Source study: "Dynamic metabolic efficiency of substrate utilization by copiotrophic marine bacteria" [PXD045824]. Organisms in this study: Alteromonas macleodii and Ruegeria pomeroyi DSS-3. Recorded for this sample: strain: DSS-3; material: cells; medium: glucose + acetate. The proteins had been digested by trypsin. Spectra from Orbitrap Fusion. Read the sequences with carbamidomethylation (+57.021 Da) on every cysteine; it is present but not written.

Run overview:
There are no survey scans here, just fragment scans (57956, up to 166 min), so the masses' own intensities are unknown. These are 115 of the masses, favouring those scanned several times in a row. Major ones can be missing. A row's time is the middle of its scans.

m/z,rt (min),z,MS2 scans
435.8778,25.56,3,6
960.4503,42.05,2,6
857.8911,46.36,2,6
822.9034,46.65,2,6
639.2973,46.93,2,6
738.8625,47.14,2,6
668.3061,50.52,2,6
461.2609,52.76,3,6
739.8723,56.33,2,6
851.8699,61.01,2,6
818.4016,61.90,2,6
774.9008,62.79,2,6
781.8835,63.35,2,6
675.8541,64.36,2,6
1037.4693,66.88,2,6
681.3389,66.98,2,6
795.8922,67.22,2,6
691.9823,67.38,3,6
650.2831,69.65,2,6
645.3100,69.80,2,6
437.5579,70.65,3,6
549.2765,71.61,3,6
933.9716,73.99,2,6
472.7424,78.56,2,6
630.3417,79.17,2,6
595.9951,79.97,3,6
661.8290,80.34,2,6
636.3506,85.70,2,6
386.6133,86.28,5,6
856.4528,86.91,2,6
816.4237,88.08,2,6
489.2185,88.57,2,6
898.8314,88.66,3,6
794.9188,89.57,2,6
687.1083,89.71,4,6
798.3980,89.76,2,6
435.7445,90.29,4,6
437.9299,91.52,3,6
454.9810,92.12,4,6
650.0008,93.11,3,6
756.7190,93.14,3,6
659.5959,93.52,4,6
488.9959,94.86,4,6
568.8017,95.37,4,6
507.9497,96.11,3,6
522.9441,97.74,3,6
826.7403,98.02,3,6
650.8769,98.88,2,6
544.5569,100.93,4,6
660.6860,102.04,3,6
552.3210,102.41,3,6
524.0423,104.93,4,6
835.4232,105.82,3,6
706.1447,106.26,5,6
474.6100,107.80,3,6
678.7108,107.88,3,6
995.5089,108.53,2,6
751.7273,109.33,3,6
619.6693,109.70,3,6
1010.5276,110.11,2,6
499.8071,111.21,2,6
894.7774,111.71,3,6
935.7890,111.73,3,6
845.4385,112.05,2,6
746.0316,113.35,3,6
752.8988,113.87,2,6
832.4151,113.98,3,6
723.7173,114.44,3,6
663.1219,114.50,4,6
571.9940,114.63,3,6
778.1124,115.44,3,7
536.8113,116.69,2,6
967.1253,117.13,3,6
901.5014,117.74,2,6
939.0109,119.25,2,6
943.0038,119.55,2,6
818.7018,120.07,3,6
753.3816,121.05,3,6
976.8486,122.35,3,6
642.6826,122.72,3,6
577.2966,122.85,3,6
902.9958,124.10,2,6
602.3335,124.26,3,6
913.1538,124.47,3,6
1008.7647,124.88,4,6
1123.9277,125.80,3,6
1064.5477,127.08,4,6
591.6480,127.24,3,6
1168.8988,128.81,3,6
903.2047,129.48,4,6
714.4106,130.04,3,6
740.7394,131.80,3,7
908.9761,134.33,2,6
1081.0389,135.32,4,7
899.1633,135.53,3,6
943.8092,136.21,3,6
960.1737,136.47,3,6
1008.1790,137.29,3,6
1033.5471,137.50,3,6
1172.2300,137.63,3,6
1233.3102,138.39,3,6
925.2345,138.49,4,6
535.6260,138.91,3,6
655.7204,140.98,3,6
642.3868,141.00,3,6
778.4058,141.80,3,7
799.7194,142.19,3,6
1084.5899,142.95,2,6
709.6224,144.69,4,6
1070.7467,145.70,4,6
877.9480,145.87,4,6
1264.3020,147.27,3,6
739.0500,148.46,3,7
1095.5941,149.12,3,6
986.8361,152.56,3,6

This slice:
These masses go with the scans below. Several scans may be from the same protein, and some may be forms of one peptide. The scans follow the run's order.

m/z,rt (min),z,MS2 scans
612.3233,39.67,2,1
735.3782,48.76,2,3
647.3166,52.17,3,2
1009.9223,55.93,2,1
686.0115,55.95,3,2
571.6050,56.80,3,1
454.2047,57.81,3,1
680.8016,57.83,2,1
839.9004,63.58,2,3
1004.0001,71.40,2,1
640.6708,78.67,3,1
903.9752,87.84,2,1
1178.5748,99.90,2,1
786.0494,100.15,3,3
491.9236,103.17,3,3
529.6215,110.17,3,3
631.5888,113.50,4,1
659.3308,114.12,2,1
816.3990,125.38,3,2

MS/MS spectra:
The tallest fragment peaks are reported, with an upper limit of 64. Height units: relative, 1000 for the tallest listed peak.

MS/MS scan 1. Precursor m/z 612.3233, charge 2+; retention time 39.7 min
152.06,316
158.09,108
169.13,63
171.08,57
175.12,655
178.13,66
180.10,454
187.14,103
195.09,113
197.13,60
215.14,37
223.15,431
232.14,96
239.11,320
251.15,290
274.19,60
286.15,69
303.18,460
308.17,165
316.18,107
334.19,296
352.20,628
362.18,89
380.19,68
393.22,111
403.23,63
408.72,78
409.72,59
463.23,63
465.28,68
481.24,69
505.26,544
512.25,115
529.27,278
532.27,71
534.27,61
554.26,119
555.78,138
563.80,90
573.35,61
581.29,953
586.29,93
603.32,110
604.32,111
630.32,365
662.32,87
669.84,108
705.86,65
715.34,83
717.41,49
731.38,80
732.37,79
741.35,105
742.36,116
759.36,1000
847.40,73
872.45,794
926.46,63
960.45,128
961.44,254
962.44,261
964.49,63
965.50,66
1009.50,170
Annotation: y1 +R at 175.12 | y2 +Q at 303.18 | y4 +PE at 529.27 | y5 +T at 630.32 | y6 +E at 759.36 | y7 +I at 872.45 | y8 +H at 1009.50 | y8++ at 505.26 | y9++ +T at 555.78 | b2 +IT at 215.14 | b3 +H at 352.20 | b4 +I at 465.28 | y1-NH3 at 158.09 | y2-NH3 at 286.15 | y4-NH3 at 512.25 | y6-H2O at 741.35 | b2-H2O at 197.13 | b3-H2O at 334.19 | a2 at 187.14 | parent-H2O++ at 603.32 | int HI-CO at 223.15 | int TH at 239.11 | int HI at 251.15 | int HIE-H2O at 362.18 | int HIE at 380.19 | int THIE at 481.24
Candidates, best first:
* ITHIETPEQR | 99%

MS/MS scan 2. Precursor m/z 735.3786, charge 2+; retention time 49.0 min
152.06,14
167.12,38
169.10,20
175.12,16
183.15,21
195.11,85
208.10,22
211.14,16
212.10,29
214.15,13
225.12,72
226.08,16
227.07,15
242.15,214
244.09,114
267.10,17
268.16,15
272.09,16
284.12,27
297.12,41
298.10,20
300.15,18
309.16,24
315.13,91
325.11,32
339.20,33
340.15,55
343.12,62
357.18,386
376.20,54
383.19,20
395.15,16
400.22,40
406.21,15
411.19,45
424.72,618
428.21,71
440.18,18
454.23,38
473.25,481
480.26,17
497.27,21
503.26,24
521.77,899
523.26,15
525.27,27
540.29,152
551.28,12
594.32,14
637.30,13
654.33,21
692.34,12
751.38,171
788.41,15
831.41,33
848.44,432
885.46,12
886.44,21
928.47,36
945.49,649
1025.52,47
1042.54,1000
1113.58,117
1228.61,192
Annotation: y1 +R at 175.12 | y6 at 540.29 | y7 +N at 654.33 | y8 +P at 751.38 | y8++ at 376.20 | y9 +P at 848.44 | y9++ at 424.72 | y10 +P at 945.49 | y10++ at 473.25 | y11 +P at 1042.54 | y11++ at 521.77 | y12 +A at 1113.58 | y13 +D at 1228.61 | b2 +LQ at 242.15 | b3 +D at 357.18 | b4 +A at 428.21 | b5 +P at 525.27 | y6-NH3 at 523.26 | y7-NH3 at 637.30 | y9-NH3 at 831.41 | y10-NH3 at 928.47 | y11-NH3 at 1025.52 | b2-NH3 at 225.12 | b3-NH3 at 340.15 | b4-NH3 at 411.19 | a2 at 214.15 | a4 at 400.22 | a5 at 497.27 | int PP-CO at 167.12 | int AP at 169.10 | int PP at 195.11 | int PN at 212.10 | int QD at 244.09 | int DAP at 284.12 | int PPN at 309.16 | int QDA at 315.13 | int PPPN at 406.21 | int PPPPN at 503.26
Candidates, best first:
* LQDAPPPPNPGGGPR | 99%

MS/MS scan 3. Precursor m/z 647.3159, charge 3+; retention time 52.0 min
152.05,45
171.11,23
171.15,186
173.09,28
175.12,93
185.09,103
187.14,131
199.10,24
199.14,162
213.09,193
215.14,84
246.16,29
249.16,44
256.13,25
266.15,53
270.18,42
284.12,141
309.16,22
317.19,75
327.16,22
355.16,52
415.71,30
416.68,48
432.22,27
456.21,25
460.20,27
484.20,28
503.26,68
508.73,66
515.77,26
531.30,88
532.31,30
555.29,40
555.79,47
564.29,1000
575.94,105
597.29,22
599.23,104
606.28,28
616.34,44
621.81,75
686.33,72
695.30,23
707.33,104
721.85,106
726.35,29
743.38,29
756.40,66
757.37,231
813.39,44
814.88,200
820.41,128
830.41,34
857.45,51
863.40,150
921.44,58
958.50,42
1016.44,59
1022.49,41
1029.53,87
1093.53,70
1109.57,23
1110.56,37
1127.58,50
Annotation: y2 +AR at 246.16 | y4 +ER at 531.30 | y4++ at 266.15 | y6 +PD at 743.38 | y7 +S at 830.41 | y7++ at 415.71 | y9++ +TV at 515.77 | y10 +P at 1127.58 | y10++ at 564.29 | y11++ +D at 621.81 | y12++ +E at 686.33 | y13++ +A at 721.85 | y14++ +A at 757.37 | y15++ +D at 814.88 | y16++ +P at 863.40 | y16+++ at 575.94 | b2 +IT at 215.14 | y6-NH3 at 726.35 | y7-NH3 at 813.39 | y10-H2O at 1109.57 | y10-NH3 at 1110.56 | y10-H2O++ at 555.29 | int PD at 213.09 | int PDA at 284.12 | int PDAA at 355.16 | int PDAAE at 484.20 | int PTVSPD at 597.29 | int PDAAED at 599.23 | y10-H2O++ 13C at 555.79
Candidates, best first:
* ITPDAAEDPTVSPDERAR | 99%
Likely co-fragmented peptide: VVATTGM[Oxidation]IADAAR (2+, m/z 646.34): b3 at 270.18 | y3 at 317.19 | y4 at 432.22 | y5 at 503.26 | y6 at 616.34 | y9 at 921.44 | y10 at 1022.49 | y11 at 1093.53

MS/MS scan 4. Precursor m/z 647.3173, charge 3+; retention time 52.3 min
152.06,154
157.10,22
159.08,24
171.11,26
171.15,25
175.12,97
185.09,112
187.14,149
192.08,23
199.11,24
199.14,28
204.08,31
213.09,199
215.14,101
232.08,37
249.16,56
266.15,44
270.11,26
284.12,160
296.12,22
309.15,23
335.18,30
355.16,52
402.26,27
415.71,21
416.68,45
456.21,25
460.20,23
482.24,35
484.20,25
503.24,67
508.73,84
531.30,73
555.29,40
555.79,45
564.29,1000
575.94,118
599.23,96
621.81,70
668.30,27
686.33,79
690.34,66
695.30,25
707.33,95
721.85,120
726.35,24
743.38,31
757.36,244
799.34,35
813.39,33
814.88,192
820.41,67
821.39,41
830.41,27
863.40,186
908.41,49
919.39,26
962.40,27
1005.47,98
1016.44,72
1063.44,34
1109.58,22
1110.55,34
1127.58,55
Same precursor as scan 3 and at about the same time. Shared peaks include scan 3's y10++, y11++, y12++, y13++, y14++, y15++, y16++ and y16+++.
Annotation: y1 +R at 175.12 | y3 +RA at 402.26 | y4 +E at 531.30 | y4++ at 266.15 | y6 +PD at 743.38 | y7 +S at 830.41 | y7++ at 415.71 | y10 +PTV at 1127.58 | y10++ at 564.29 | y11++ +D at 621.81 | y12++ +E at 686.33 | y13++ +A at 721.85 | y14++ +A at 757.36 | y15++ +D at 814.88 | y16++ +P at 863.40 | y16+++ at 575.94 | b2 +IT at 215.14 | y6-NH3 at 726.35 | y7-NH3 at 813.39 | y10-H2O at 1109.58 | y10-H2O++ at 555.29 | y10-NH3++ at 555.79 | a2 at 187.14 | int SP-CO at 157.10 | int TP-CO at 171.11 | int SP at 185.09 | int TP at 199.11 | int PD at 213.09 | int PDA at 284.12 | int PDAA at 355.16 | int PDAAE at 484.20 | int PDAAED at 599.23
Candidates, best first:
* ITPDAAEDPTVSPDERAR | 99%

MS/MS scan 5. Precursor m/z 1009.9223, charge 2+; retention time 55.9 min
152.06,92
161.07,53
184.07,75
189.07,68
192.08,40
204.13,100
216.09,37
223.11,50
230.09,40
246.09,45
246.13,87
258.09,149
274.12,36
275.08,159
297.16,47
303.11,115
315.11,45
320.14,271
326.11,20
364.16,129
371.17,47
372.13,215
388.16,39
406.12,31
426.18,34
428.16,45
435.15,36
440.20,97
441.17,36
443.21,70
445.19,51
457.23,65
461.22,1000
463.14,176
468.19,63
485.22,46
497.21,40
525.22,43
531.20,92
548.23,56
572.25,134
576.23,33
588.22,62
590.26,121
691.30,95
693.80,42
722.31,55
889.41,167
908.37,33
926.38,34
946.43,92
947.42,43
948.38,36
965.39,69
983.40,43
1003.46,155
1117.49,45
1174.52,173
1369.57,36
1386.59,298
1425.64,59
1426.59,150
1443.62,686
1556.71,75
Annotation: y2 +GK at 204.13 | y3 +C at 364.16 | y4 +P at 461.22 | y5 +E at 590.26 | y6 +T at 691.30 | y8 +PT at 889.41 | y9 +G at 946.43 | y10 +G at 1003.46 | y11 +N at 1117.49 | y12 +G at 1174.52 | y14 +PD at 1386.59 | y14++ at 693.80 | y15 +G at 1443.62 | y15++ at 722.31 | y16 +I at 1556.71 | b2 +GM at 189.07 | b3 +N at 303.11 | b4 +C at 463.14 | b5 +I at 576.23 | y4-H2O at 443.21 | y5-H2O at 572.25 | y14-NH3 at 1369.57 | y15-NH3 at 1426.59 | a2 at 161.07 | a4 at 435.15 | a5 at 548.23 | int PC-CO at 230.09 | int MN at 246.09 | int CI-CO at 246.13 | int PC at 258.09 | int CI at 274.12 | int NC at 275.08 | int PCG at 315.11 | int NCI at 388.16 | int MNC at 406.12 | int PDGNG at 441.17 | int NCIG at 445.19
Candidates, best first:
* GMNCIGPDGNGGPTTEPCGK | 99%

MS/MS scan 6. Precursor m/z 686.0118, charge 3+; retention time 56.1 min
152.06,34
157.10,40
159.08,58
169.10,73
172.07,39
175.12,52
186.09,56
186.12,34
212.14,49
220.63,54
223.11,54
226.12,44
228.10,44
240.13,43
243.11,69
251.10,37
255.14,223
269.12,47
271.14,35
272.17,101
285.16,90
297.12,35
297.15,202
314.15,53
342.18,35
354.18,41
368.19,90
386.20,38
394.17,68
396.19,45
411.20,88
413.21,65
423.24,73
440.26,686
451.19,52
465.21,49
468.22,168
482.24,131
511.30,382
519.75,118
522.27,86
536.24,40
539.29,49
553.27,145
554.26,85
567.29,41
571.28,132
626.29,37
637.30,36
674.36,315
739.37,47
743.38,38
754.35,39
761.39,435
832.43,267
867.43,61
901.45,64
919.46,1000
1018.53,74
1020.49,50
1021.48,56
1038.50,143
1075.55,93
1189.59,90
Annotation: y1 +R at 175.12 | y2 +P at 272.17 | y4 +PA at 440.26 | y4++ at 220.63 | y5 +A at 511.30 | y6 +Y at 674.36 | y7 +S at 761.39 | y8 +A at 832.43 | y9 +S at 919.46 | y10 +V at 1018.53 | y11 +G at 1075.55 | y12 +N at 1189.59 | y15++ +PAQ at 743.38 | b2 +VG at 157.10 | b3 +Q at 285.16 | b4 +G at 342.18 | b5 +A at 413.21 | b7 +SA at 571.28 | b9 +PA at 739.37 | b10 +Q at 867.43 | b12 +NG at 1038.50 | y2-NH3 at 255.14 | y4-NH3 at 423.24 | y9-H2O at 901.45 | b5-NH3 at 396.19 | b6-H2O at 482.24 | b7-H2O at 553.27 | b12-H2O at 1020.49 | b12-NH3 at 1021.48 | int AS at 159.08 | int AP at 169.10 | int NG at 172.07 | int GQ at 186.09 | int SY-CO at 223.11 | int APA at 240.13 | int QN at 243.11 | int SY at 251.10 | int NGV at 271.14 | int PAQ at 297.15 | int AQN at 314.15 | int APAQ at 368.19 | int PAQN at 411.20 | int PAQNG at 468.22 | int PAQNGV at 567.29
Candidates, best first:
* VGQGASAPAQNGVSASYAPAPR | 99%

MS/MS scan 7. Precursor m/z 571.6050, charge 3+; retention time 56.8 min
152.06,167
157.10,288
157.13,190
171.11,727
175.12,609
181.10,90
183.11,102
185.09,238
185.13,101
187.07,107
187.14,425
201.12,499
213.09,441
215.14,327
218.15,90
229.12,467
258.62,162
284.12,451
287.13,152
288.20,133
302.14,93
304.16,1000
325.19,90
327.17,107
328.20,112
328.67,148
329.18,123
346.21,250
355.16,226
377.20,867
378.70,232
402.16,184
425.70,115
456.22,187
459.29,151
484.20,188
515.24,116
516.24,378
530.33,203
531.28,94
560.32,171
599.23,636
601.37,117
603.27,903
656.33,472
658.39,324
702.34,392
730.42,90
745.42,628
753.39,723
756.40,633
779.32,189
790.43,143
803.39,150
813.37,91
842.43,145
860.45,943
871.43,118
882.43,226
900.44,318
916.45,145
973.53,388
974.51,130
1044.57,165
Against scan 3, the neutral mass is about 227.13 Da lighter. Shared peaks include scan 3's b2. Moved by the same mass, divided by the ion's charge: scan 3's y4 to 304.16 (y2 here), y6 to 516.24 (y4 here), y7 to 603.27 (y5 here), y7++ to 302.14 (y5++ here), y10 to 900.44 (y8 here).
Annotation: y1 +R at 175.12 | y2 +E at 304.16 | y4 +PD at 516.24 | y4++ at 258.62 | y5 +S at 603.27 | y5++ at 302.14 | y6 +V at 702.34 | y7 +T at 803.39 | y8 +P at 900.44 | b2 +IT at 215.14 | b8 at 813.37 | y2-NH3 at 287.13 | y3-NH3 at 402.16 | y8-H2O at 882.43 | a2 at 187.14 | int PDA at 284.12 | int PDAA at 355.16 | int PDAAE at 484.20 | int PDAAED at 599.23
Candidates, best first:
* ITPDAAEDPTVSPDER | 99%
Likely co-fragmented peptide: VAIDSGAAIQAK (2+, m/z 572.32): b2 at 171.11 | y2 at 218.15 | y3 at 346.21 | y4 at 459.29 | y5 at 530.33 | y6 at 601.37 | y7 at 658.39 | y8 at 745.42 | y9 at 860.45 | y10 at 973.53 | y11 at 1044.57

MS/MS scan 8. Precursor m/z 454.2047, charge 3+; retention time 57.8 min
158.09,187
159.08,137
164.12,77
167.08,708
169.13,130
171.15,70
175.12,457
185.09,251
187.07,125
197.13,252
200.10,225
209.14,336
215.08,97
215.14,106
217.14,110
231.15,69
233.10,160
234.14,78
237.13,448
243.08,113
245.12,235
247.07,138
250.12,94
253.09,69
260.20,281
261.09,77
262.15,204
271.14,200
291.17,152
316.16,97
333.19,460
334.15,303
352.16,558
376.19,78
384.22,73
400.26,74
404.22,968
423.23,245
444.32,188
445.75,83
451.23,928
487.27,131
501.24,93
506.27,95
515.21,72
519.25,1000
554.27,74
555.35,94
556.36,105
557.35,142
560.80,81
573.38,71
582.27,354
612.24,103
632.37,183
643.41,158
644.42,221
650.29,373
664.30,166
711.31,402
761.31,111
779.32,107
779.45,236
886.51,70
Annotation: y1 +R at 175.12 | y2 +S at 262.15 | y3 +A at 333.19 | y4 +A at 404.22 | y5 +D at 519.25 | y6 +M at 650.29 | b2 +HV at 237.13 | b3 +D at 352.16 | b4 +V at 451.23 | b5 +M at 582.27 | b6 +E at 711.31 | y1-NH3 at 158.09 | y2-NH3 at 245.12 | y3-NH3 at 316.16 | y5-H2O at 501.24 | b3-H2O at 334.15 | a2 at 209.14 | a4 at 423.23 | a5 at 554.27 | int AS at 159.08 | int DA at 187.07 | int ME-CO at 233.10 | int ME-H2O at 243.08 | int MD at 247.07 | int ME at 261.09
Candidates, best first:
* HVDVMEMDAASR | 99%

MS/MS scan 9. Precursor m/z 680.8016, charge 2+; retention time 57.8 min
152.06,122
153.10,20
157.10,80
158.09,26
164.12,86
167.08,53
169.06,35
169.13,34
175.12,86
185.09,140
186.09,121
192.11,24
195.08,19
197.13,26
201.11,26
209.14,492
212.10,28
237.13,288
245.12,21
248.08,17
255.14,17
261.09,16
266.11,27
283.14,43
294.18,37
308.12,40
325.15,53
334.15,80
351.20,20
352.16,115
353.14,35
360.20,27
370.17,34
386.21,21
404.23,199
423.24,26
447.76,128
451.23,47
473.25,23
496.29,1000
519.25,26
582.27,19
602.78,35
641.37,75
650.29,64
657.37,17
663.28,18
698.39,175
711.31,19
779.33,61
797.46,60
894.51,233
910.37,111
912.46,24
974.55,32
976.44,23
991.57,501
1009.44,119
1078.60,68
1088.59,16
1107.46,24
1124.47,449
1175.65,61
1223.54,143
Same neutral mass as scan 8, in a different charge state and at about the same time. Shared peaks include scan 8's b3, b4, b5, b6, y1, y4, y5 and y6.
Annotation: y1 +R at 175.12 | y4 +AAS at 404.23 | y5 +D at 519.25 | y6 +M at 650.29 | y7 +E at 779.33 | y8 +M at 910.37 | y9 +V at 1009.44 | y10 +D at 1124.47 | y11 +V at 1223.54 | b2 +HV at 237.13 | b3 +D at 352.16 | b4 +V at 451.23 | b5 +M at 582.27 | b6 +E at 711.31 | y1-NH3 at 158.09 | y2-NH3 at 245.12 | y4-H2O at 386.21 | b3-H2O at 334.15 | a2 at 209.14 | a4 at 423.24
Candidates, best first:
* HVDVMEMDAASR | 99%
Likely co-fragmented peptide: ANPSPPVGPALGQR (2+, m/z 680.87): b2 at 186.09 | b3 at 283.14 | y3 at 360.20 | b4 at 370.17 | y6 at 641.37 | y7 at 698.39 | y8 at 797.46 | y9 at 894.51 | y10 at 991.57 | y11 at 1078.60 | y12 at 1175.65

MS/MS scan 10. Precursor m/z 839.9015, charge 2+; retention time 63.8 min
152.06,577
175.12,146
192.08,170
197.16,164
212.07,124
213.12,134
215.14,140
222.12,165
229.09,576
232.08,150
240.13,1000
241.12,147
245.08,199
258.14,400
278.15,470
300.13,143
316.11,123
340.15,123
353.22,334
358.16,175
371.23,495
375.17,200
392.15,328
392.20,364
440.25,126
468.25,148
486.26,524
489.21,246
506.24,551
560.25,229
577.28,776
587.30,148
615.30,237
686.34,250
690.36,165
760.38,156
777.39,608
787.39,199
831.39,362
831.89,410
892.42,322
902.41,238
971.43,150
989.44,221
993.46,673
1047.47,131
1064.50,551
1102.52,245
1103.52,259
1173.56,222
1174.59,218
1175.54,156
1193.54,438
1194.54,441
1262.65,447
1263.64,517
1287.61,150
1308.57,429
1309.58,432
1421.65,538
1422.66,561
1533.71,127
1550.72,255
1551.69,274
Annotation: y2 +MK at 278.15 | y3 +N at 392.20 | y4 +N at 506.24 | y5 +A at 577.28 | y6 +L at 690.36 | y7 +S at 777.39 | y8 +D at 892.42 | y9 +T at 993.46 | y10 +A at 1064.50 | y11 +E at 1193.54 | y12 +D at 1308.57 | y13 +L at 1421.65 | y14 +E at 1550.72 | b2 +KE at 258.14 | b3 +L at 371.23 | b4 +D at 486.26 | b5 +E at 615.30 | b6 +A at 686.34 | b7 +T at 787.39 | b8 +D at 902.41 | b9 +S at 989.44 | b10 +L at 1102.52 | b11 +A at 1173.56 | b12 +N at 1287.61 | y3-NH3 at 375.17 | y4-NH3 at 489.21 | y5-NH3 at 560.25 | y7-NH3 at 760.38 | y10-NH3 at 1047.47 | y11-H2O at 1175.54 | b2-H2O at 240.13 | b2-NH3 at 241.12 | b3-H2O at 353.22 | b4-H2O at 468.25 | b9-H2O at 971.43 | parent-NH3++ at 831.39 | int NN at 229.09 | int DE at 245.08 | int ANN at 300.13 | int DEA at 316.11 | int ELD-H2O at 340.15 | int ELD at 358.16 | parent-NH3++ 13C at 831.89 | b10 13C at 1103.52 | y11 13C at 1194.54 | y12 13C at 1309.58 | y13 13C at 1422.66
Candidates, best first:
* KELDEATDSLANNMK | 99%

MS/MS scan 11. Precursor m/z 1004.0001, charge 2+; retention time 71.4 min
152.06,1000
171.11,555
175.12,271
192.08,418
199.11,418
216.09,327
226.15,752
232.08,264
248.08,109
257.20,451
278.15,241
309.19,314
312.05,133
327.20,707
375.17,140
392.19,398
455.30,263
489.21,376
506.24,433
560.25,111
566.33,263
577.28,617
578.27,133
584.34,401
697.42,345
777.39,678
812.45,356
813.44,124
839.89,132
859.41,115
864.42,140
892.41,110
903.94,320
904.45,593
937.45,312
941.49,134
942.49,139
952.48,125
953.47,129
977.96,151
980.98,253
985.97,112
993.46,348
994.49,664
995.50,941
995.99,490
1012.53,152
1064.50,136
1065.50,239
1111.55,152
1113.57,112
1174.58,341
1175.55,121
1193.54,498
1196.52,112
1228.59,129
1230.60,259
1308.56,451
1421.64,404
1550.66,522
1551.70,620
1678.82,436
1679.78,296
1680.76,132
Annotation: y2 +MK at 278.15 | y3 +N at 392.19 | y4 +N at 506.24 | y5 +A at 577.28 | y7 +SL at 777.39 | y8 +D at 892.41 | y9 +T at 993.46 | y10 +A at 1064.50 | y11 +E at 1193.54 | y12 +D at 1308.56 | y13 +L at 1421.64 | y15++ +KE at 839.89 | y16++ +K at 903.94 | y17++ +P at 952.48 | b2 +TP at 199.11 | b3 +K at 327.20 | b4 +K at 455.30 | b5 +E at 584.34 | b6 +L at 697.42 | b7 +D at 812.45 | b8 +E at 941.49 | b9 +A at 1012.53 | b10 +T at 1113.57 | b11 +D at 1228.59 | b16++ at 864.42 | y3-NH3 at 375.17 | y4-NH3 at 489.21 | y5-NH3 at 560.25 | b3-H2O at 309.19 | b5-H2O at 566.33 | b9-NH3 at 995.50 | a2 at 171.11 | parent-NH3++ at 994.49 | int PK at 226.15 | int KK at 257.20 | y16++ 13C at 904.45 | b8 13C at 942.49 | y10 13C at 1065.50
Candidates, best first:
* TPKKELDEATDSLANNMK selected as M+2 | 99%

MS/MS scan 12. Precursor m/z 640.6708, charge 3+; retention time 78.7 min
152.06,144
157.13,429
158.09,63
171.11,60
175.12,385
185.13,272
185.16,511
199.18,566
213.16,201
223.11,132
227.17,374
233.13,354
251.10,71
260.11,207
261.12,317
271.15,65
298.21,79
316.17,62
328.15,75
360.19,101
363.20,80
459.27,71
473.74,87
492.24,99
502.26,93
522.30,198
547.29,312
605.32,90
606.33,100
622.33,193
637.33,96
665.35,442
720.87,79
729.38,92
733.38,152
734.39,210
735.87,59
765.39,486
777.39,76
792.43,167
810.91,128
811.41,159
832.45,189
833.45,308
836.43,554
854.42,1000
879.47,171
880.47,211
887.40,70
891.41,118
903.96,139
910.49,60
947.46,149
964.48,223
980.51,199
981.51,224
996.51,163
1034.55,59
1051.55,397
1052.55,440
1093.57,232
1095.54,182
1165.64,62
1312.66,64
Annotation: y1 +R at 175.12 | y4 +PTE at 502.26 | y6 +FQ at 777.39 | y11++ at 665.35 | y12++ +Q at 729.38 | y13++ +Y at 810.91 | y14++ +S at 854.42 | y15++ +V at 903.96 | b2 +LV at 213.16 | y1-NH3 at 158.09 | y11-NH3 at 1312.66 | y12-NH3++ at 720.87 | b11-NH3++ at 637.33 | a2 at 185.16 | int PTE at 328.15 | y13++ 13C at 811.41
Candidates, best first:
* LVSYQPGRIEFQPTER | 99%
Likely co-fragmented peptide: ILATSGIYLNGR (2+, m/z 639.36): b2 at 227.17 | b3 at 298.21 | y5 at 622.33 | y7 at 792.43 | y8 at 879.47 | y9 at 980.51 | y10 at 1051.55

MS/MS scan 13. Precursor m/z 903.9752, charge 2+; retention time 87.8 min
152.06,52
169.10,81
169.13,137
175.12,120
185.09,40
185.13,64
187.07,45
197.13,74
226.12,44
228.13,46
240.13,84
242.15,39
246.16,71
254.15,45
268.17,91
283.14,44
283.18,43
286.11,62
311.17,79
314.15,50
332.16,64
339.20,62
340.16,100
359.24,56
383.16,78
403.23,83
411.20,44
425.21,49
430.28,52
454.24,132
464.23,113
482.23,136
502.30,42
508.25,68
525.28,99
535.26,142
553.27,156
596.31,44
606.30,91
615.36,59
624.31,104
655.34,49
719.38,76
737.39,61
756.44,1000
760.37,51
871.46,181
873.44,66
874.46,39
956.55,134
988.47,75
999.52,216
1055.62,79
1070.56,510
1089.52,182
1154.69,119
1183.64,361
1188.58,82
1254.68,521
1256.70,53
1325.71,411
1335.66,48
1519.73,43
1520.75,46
Annotation: y1 +R at 175.12 | y2 +A at 246.16 | y3 +L at 359.24 | y4 +A at 430.28 | y7 +PQT at 756.44 | y8 +D at 871.46 | y9 +Q at 999.52 | y10 +A at 1070.56 | y11 +L at 1183.64 | y12 +A at 1254.68 | y13 +A at 1325.71 | b5 at 286.11 | b6 +P at 383.16 | b7 +V at 482.23 | b8 +A at 553.27 | b9 +A at 624.31 | b10 +L at 737.39 | b7-H2O at 464.23 | b8-H2O at 535.26 | b9-H2O at 606.30 | b10-H2O at 719.38 | a7 at 454.24 | a8 at 525.28 | a9 at 596.31 | int PV-CO at 169.13 | int AL at 185.13 | int PV at 197.13 | int PQ at 226.12 | int VAA at 242.15 | int GPV at 254.15 | int PVA at 268.17 | int GGPV at 311.17 | int PVAA at 339.20
Candidates, best first:
* GGGGGPVAALAQDPQTALAR | 99%

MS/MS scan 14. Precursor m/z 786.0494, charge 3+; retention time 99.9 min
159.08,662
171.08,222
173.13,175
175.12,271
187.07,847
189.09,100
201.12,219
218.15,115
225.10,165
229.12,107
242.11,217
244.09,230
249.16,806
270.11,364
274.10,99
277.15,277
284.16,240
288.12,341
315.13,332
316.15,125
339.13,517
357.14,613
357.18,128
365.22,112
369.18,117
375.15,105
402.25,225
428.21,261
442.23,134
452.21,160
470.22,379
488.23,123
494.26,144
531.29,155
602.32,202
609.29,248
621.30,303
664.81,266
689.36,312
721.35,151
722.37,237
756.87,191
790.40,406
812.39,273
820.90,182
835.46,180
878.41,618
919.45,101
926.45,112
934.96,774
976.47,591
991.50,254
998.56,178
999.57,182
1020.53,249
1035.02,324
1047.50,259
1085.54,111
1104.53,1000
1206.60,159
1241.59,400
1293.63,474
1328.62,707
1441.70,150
Annotation: y1 +R at 175.12 | y3 +QV at 402.25 | y4 +E at 531.29 | y5 +A at 602.32 | y6 +S at 689.36 | y7 +T at 790.40 | y8 +E at 919.45 | y9 +G at 976.47 | y10 +A at 1047.50 | y11 +G at 1104.53 | y12 +H at 1241.59 | y12++ at 621.30 | y13 +S at 1328.62 | y13++ at 664.81 | y14 +I at 1441.70 | y14++ at 721.35 | y15++ +A at 756.87 | y16++ +Q at 820.90 | y17++ +D at 878.41 | y18++ +L at 934.96 | y19++ +L at 991.50 | y20++ +S at 1035.02 | y21++ +T at 1085.54 | b2 +DA at 187.07 | b3 +T at 288.12 | b4 +S at 375.15 | b5 +L at 488.23 | y16-NH3++ at 812.39 | y18-NH3++ at 926.45 | b3-H2O at 270.11 | b4-H2O at 357.14 | b5-H2O at 470.22 | a2 at 159.08 | int TS-H2O at 171.08 | int SL-CO at 173.13 | int TS at 189.09 | int SL at 201.12 | int SH at 225.10 | int LD at 229.12 | int DQ at 244.09 | int DQA at 315.13 | int LDQ at 357.18 | int LDQA at 428.21
Candidates, best first:
* DATSLLDQAISHGAGETSAEQVR | 99%
Likely co-fragmented peptide: IYSGEGQLIDEFAK (2+, m/z 785.39): y2 at 218.15 | b2 at 277.15 | y3 at 365.22 | y4 at 494.26 | y5 at 609.29 | y6 at 722.37 | y7 at 835.46 | y9 at 1020.53 | y11 at 1206.60 | y12 at 1293.63

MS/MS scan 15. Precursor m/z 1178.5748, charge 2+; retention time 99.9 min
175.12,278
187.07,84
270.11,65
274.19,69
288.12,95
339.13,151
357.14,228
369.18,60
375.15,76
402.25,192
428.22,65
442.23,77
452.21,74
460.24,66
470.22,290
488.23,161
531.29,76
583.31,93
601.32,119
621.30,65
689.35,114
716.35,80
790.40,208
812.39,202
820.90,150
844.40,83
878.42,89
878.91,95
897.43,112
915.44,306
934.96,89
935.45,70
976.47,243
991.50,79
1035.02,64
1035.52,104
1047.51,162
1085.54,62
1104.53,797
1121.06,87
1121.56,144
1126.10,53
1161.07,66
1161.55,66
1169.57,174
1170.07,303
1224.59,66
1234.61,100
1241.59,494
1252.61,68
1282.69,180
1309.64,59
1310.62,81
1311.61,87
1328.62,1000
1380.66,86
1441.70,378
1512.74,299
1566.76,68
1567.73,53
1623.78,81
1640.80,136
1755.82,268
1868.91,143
Same neutral mass as scan 14, at another charge and at about the same time. The peaks in common include scan 14's y13, y14, y16++, y17++, y18++, y19++, y20++ and y21++.
Annotation: y1 +R at 175.12 | y2 +V at 274.19 | y3 +Q at 402.25 | y4 +E at 531.29 | y6 +SA at 689.35 | y7 +T at 790.40 | y9 +GE at 976.47 | y10 +A at 1047.51 | y11 +G at 1104.53 | y12 +H at 1241.59 | y12++ at 621.30 | y13 +S at 1328.62 | y14 +I at 1441.70 | y15 +A at 1512.74 | y16 +Q at 1640.80 | y16++ at 820.90 | y17 +D at 1755.82 | y17++ at 878.42 | y18 +L at 1868.91 | y18++ at 934.96 | y19++ +L at 991.50 | y20++ +S at 1035.02 | y21++ +T at 1085.54 | y22++ +A at 1121.06 | b2 +DA at 187.07 | b3 +T at 288.12 | b4 +S at 375.15 | b5 +L at 488.23 | b6 +L at 601.32 | b7 +D at 716.35 | b8 +Q at 844.40 | b9 +A at 915.44 | b12 +ISH at 1252.61 | b13 +G at 1309.64 | y16-NH3 at 1623.78 | y16-NH3++ at 812.39 | b3-H2O at 270.11 | b4-H2O at 357.14 | b5-H2O at 470.22 | b6-H2O at 583.31 | b9-H2O at 897.43 | b12-H2O at 1234.61 | a5 at 460.24 | parent-H2O++ at 1169.57 | parent-NH3++ at 1170.07 | int LDQA at 428.22 | y20++ 13C at 1035.52 | y22++ 13C at 1121.56
Candidates, best first:
* DATSLLDQAISHGAGETSAEQVR | 99%

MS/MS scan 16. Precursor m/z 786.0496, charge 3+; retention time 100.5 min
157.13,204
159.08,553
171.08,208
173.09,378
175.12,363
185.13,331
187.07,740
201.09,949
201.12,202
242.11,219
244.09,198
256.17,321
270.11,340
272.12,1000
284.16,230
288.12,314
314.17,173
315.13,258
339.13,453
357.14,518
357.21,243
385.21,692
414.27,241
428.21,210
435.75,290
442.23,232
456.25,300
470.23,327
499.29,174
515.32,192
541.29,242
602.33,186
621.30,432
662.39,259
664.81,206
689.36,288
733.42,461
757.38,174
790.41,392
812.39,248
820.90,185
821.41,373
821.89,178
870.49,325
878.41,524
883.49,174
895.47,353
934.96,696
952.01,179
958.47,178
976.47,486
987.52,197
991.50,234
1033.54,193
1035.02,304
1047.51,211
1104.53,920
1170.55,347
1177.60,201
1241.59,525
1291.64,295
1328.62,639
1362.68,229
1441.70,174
Same precursor as scan 14. Recurring here: scan 14's y13, y13++, y14, y16++, y17++, y18++, y19++ and y20++.
Annotation: y1 +R at 175.12 | y5 at 602.33 | y6 +S at 689.36 | y7 +T at 790.41 | y9 +GE at 976.47 | y10 +A at 1047.51 | y11 +G at 1104.53 | y12 +H at 1241.59 | y12++ at 621.30 | y13 +S at 1328.62 | y13++ at 664.81 | y14 +I at 1441.70 | y16++ +QA at 820.90 | y17++ +D at 878.41 | y18++ +L at 934.96 | y19++ +L at 991.50 | y20++ +S at 1035.02 | b2 +DA at 187.07 | b3 +T at 288.12 | y16-NH3++ at 812.39 | b3-H2O at 270.11 | b4-H2O at 357.14 | b5-H2O at 470.23 | a2 at 159.08 | int AI-CO at 157.13 | int AT at 173.09 | int AI at 185.13 | int SL at 201.12 | int DQ at 244.09 | int DQA at 315.13 | int LDQA at 428.21
Candidates, best first:
* DATSLLDQAISHGAGETSAEQVR | 99%
Likely co-fragmented peptide: AEALALKDALANGSYHAFTGPLK (3+, m/z 786.75): b2 at 201.09 | b3 at 272.12 | b4 at 385.21 | y4 at 414.27 | b5 at 456.25 | y5 at 515.32 | y6 at 662.39 | y7 at 733.42 | y8 at 870.49 | b9 at 883.49 | y9 at 1033.54 | y11 at 1177.60 | y12 at 1291.64 | y13 at 1362.68

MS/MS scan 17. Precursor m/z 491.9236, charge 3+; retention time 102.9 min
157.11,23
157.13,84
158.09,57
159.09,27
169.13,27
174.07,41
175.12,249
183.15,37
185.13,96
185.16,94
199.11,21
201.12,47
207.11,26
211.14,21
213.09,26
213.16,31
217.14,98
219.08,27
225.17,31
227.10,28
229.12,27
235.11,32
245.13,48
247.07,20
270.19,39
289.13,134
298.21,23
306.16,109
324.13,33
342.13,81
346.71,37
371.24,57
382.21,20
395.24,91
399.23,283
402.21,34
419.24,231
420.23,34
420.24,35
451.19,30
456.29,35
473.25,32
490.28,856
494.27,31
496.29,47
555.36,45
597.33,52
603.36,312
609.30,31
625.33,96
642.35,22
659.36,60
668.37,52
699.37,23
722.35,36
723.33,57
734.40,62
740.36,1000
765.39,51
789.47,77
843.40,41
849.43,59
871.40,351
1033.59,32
Annotation: y1 +R at 175.12 | y2 +M at 306.16 | y3 +L at 419.24 | y4 +A at 490.28 | y5 +I at 603.36 | y6 +M at 734.40 | y7 +D at 849.43 | b2 +RI at 270.19 | b3 +E at 399.23 | b4 +P at 496.29 | b5 +E at 625.33 | b6 +D at 740.36 | b7 +M at 871.40 | y1-H2O at 157.11 | y1-NH3 at 158.09 | y2-NH3 at 289.13 | y3-NH3 at 402.21 | y4-NH3 at 473.25 | b3-NH3 at 382.21 | b6-H2O at 722.35 | b6-NH3 at 723.33 | a3 at 371.24 | a5 at 597.33 | a7 at 843.40 | int IA-CO at 157.13 | int IA at 185.13 | int EP-CO at 199.11 | int MI-CO at 217.14 | int DM-CO at 219.08 | int EP at 227.10 | int MI at 245.13 | int DM at 247.07 | int IAL at 298.21 | int PED at 342.13
Candidates, best first:
* RIEPEDMIALMR | 99%

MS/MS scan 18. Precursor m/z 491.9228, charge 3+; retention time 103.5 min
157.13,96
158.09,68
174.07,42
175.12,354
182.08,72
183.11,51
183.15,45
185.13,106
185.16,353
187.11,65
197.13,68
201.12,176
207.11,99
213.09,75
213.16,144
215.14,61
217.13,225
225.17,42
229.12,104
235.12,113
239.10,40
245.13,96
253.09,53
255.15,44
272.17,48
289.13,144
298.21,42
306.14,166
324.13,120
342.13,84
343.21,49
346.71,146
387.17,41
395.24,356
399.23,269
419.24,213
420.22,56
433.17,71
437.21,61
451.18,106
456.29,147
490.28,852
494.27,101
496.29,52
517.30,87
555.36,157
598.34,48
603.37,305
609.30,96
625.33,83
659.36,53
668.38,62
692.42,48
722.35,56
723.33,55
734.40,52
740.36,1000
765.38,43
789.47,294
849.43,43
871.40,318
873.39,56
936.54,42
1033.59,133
Same precursor as scan 17. Recurring here: that scan's b6, b7, y1, y3, y4, y5, y6 and y7.
Annotation: y1 +R at 175.12 | y3 +LM at 419.24 | y4 +A at 490.28 | y5 +I at 603.37 | y6 +M at 734.40 | y7 +D at 849.43 | b3 +RIE at 399.23 | b4 +P at 496.29 | b5 +E at 625.33 | b6 +D at 740.36 | b7 +M at 871.40 | y1-NH3 at 158.09 | y2-NH3 at 289.13 | b6-H2O at 722.35 | b6-NH3 at 723.33 | int IA-CO at 157.13 | int IA at 185.13 | int MI at 245.13 | int IAL at 298.21 | int PED at 342.13
Candidates, best first:
* RIEPEDMIALMR | 99%

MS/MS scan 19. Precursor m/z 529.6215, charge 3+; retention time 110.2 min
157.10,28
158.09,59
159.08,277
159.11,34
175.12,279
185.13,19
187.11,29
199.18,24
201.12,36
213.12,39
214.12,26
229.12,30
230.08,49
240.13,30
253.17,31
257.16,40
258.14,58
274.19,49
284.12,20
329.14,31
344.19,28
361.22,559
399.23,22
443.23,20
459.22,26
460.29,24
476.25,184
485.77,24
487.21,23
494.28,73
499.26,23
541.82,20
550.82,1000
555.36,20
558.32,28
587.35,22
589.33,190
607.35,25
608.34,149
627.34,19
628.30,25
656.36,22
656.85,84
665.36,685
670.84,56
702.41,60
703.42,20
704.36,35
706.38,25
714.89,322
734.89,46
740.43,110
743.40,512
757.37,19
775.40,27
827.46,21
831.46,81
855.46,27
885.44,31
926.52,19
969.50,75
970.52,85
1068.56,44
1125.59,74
Annotation: y1 +R at 175.12 | y2 +V at 274.19 | y3 +S at 361.22 | y4 +D at 476.25 | y5 +I at 589.33 | y6 +I at 702.41 | y7 +E at 831.46 | y8++ +R at 494.28 | y9++ +I at 550.82 | y10++ +D at 608.34 | y11++ +N at 665.36 | y12++ +V at 714.89 | y13++ +G at 743.40 | b2 +TG at 159.08 | b3 +V at 258.14 | b5 +ND at 487.21 | b8 +IRE at 885.44 | b8++ at 443.23 | y1-NH3 at 158.09 | y2-NH3 at 257.16 | y3-NH3 at 344.19 | y4-NH3 at 459.22 | y8-NH3++ at 485.77 | y9-H2O++ at 541.82 | y11-H2O++ at 656.36 | y11-NH3++ at 656.85 | y12-NH3++ at 706.38 | y13-NH3++ at 734.89 | b3-H2O at 240.13 | int GV at 157.10 | int SV-CO at 159.11 | int SV at 187.11 | int DI-CO at 201.12 | int VN at 214.12 | int DI at 229.12 | int ND at 230.08 | int VND at 329.14 | int IRE at 399.23 | int NDIR at 499.26
Candidates, best first:
* TGVNDIREIIDSVR | 99%

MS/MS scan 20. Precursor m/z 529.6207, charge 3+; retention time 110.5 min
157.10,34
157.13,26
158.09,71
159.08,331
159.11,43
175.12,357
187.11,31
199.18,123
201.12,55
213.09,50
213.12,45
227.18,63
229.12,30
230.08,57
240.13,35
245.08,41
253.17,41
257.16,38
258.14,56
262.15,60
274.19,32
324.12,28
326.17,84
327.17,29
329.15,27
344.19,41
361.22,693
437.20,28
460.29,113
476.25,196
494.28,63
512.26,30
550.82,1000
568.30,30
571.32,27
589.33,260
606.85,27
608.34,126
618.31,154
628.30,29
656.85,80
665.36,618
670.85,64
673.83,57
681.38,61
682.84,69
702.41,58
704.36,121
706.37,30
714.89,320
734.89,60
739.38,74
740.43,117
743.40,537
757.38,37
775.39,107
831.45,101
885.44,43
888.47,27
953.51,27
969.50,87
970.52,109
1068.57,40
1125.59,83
Same precursor as scan 19 and at about the same time. Shared peaks include that scan's y6, y7, y8++, y9++, y10++, y11++, y12++ and y13++.
Annotation: y1 +R at 175.12 | y2 +V at 274.19 | y3 +S at 361.22 | y4 +D at 476.25 | y5 +I at 589.33 | y6 +I at 702.41 | y7 +E at 831.45 | y8++ +R at 494.28 | y9++ +I at 550.82 | y10++ +D at 608.34 | y11++ +N at 665.36 | y12++ +V at 714.89 | y13++ +G at 743.40 | b2 +TG at 159.08 | b3 +V at 258.14 | b8 at 885.44 | y1-NH3 at 158.09 | y2-NH3 at 257.16 | y3-NH3 at 344.19 | y5-H2O at 571.32 | y11-NH3++ at 656.85 | y13-NH3++ at 734.89 | b3-H2O at 240.13 | b7-NH3 at 739.38 | int GV at 157.10 | int SV-CO at 159.11 | int SV at 187.11 | int II-CO at 199.18 | int DI-CO at 201.12 | int II at 227.18 | int DI at 229.12 | int ND at 230.08 | int VND at 329.15
Candidates, best first:
* TGVNDIREIIDSVR | 99%

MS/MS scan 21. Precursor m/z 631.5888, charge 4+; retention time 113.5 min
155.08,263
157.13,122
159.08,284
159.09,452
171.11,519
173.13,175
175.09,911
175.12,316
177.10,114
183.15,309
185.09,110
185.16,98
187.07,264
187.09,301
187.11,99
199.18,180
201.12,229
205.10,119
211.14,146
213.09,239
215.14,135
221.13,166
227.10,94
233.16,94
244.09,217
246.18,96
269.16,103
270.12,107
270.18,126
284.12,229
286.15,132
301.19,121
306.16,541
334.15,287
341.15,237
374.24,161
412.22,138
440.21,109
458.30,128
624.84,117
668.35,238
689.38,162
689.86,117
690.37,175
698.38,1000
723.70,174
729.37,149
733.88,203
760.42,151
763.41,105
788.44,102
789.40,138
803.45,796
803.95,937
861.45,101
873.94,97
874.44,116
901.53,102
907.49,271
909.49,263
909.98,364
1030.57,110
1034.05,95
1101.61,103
Annotation: none
Candidates, best first: no reliable match

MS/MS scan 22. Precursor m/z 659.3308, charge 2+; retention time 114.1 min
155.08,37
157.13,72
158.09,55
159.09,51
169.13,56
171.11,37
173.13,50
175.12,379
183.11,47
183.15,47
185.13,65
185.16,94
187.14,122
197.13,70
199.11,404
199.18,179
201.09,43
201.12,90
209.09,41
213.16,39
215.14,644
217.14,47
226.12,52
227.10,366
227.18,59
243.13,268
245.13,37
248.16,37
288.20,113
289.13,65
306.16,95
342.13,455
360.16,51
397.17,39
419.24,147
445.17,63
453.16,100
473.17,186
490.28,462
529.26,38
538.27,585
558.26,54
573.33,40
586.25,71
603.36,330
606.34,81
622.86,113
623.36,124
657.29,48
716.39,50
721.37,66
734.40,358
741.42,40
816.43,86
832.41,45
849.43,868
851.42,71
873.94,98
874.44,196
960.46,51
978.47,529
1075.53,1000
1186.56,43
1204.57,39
Against scan 18, the neutral mass is about 156.10 Da lighter. The peaks in common include that scan's y1, y3, y4, y5, y6 and y7. Moved by the same mass: that scan's b3 to 243.13 (b2 here).
Annotation: y1 +R at 175.12 | y2 +M at 306.16 | y3 +L at 419.24 | y4 +A at 490.28 | y5 +I at 603.36 | y6 +M at 734.40 | y7 +D at 849.43 | y8 +E at 978.47 | y9 +P at 1075.53 | y9++ at 538.27 | y10 +E at 1204.57 | b2 +IE at 243.13 | y1-NH3 at 158.09 | y2-NH3 at 289.13 | y7-NH3 at 832.41 | y8-H2O at 960.46 | y9-H2O++ at 529.26 | y10-H2O at 1186.56 | a2 at 215.14 | int IA-CO at 157.13 | int IA at 185.13 | int EP-CO at 199.11 | int EP-H2O at 209.09 | int MI-CO at 217.14 | int EP at 227.10 | int MI at 245.13 | int PED at 342.13 | int DMI at 360.16 | int PEDM at 473.17 | int PEDMI at 586.25 | int PEDMIA at 657.29
Candidates, best first:
* IEPEDMIALMR | 99%

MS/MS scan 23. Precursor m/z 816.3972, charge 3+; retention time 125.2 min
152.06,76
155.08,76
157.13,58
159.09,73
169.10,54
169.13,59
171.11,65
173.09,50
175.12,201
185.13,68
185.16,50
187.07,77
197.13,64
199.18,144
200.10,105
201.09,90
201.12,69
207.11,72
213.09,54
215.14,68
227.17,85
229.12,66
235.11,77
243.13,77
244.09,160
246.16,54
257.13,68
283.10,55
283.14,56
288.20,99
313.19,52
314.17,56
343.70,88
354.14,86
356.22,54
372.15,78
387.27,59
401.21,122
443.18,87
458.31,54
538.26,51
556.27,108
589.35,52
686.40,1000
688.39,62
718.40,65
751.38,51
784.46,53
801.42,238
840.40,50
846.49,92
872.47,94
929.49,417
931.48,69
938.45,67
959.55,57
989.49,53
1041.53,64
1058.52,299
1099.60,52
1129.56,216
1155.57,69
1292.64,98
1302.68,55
Annotation: y1 +R at 175.12 | y2 +L at 288.20 | y3 +V at 387.27 | y4 +A at 458.31 | y5 +M at 589.35 | y6 +P at 686.40 | y6++ at 343.70 | y7 +D at 801.42 | y7++ at 401.21 | y8 +A at 872.47 | y9 +G at 929.49 | y10 +E at 1058.52 | y11 +A at 1129.56 | y12 +Y at 1292.64 | b3 +GDA at 244.09 | b5 +GA at 372.15 | b6 +A at 443.18 | b7 +L at 556.27 | b13 at 1155.57 | b4-H2O at 283.10 | b5-H2O at 354.14 | b7-H2O at 538.26 | b11-H2O at 938.45 | int AL-CO at 157.13 | int LG at 171.11 | int AL at 185.13 | int DA at 187.07 | int LT-H2O at 197.13 | int AQ at 200.10 | int YA-CO at 207.11 | int DP at 213.09 | int LT at 215.14 | int YA at 235.11 | int EL at 243.13 | int GAQ at 257.13 | int GAAL at 313.19
Candidates, best first:
* GDAGAALTELGAQYAEGADPMAVLR | 99%

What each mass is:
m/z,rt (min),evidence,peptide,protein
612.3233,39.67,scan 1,ITHIETPEQR,dnaX
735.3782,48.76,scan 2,LQDAPPPPNPGGGPR,dnaX
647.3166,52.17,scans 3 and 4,ITPDAAEDPTVSPDERAR,dnaX
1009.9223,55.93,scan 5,GMNCIGPDGNGGPTTEPCGK,dnaX
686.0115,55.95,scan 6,VGQGASAPAQNGVSASYAPAPR,dnaX
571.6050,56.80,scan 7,ITPDAAEDPTVSPDER,dnaX
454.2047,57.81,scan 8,HVDVMEMDAASR,dnaX
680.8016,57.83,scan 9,HVDVMEMDAASR,dnaX
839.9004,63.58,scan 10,KELDEATDSLANNMK,Lipoprotein (V5UYY2)
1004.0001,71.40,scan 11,TPKKELDEATDSLANNMK selected as M+2,Lipoprotein (V5UYY2)
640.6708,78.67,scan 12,LVSYQPGRIEFQPTER,dnaX
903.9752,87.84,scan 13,GGGGGPVAALAQDPQTALAR,dnaX
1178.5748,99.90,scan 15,DATSLLDQAISHGAGETSAEQVR,dnaX
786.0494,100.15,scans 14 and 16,DATSLLDQAISHGAGETSAEQVR,dnaX
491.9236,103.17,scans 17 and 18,RIEPEDMIALMR,dnaX
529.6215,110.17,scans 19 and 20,TGVNDIREIIDSVR,dnaX
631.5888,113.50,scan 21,not assigned,-
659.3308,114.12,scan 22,IEPEDMIALMR,dnaX
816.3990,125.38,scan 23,GDAGAALTELGAQYAEGADPMAVLR,dnaX

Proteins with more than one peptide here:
- Scans 1, 2, 3, 4, 5, 6, 7, 8, 9, 12, 13, 14, 15, 16, 17, 18, 19, 20, 22 and 23: 14 peptides of DNA polymerase III subunit gamma/tau (dnaX, Q5LML3). These scans cover residues 67-86, 98-123, 188-199, 227-249, 270-294, 308-325, 385-441, 470-485 and 552-561 of its 583 residues.
- Scans 10 and 11: 2 peptides of Lipoprotein (SPO3498a, V5UYY2). These scans cover residues 146-163 of its 169 residues.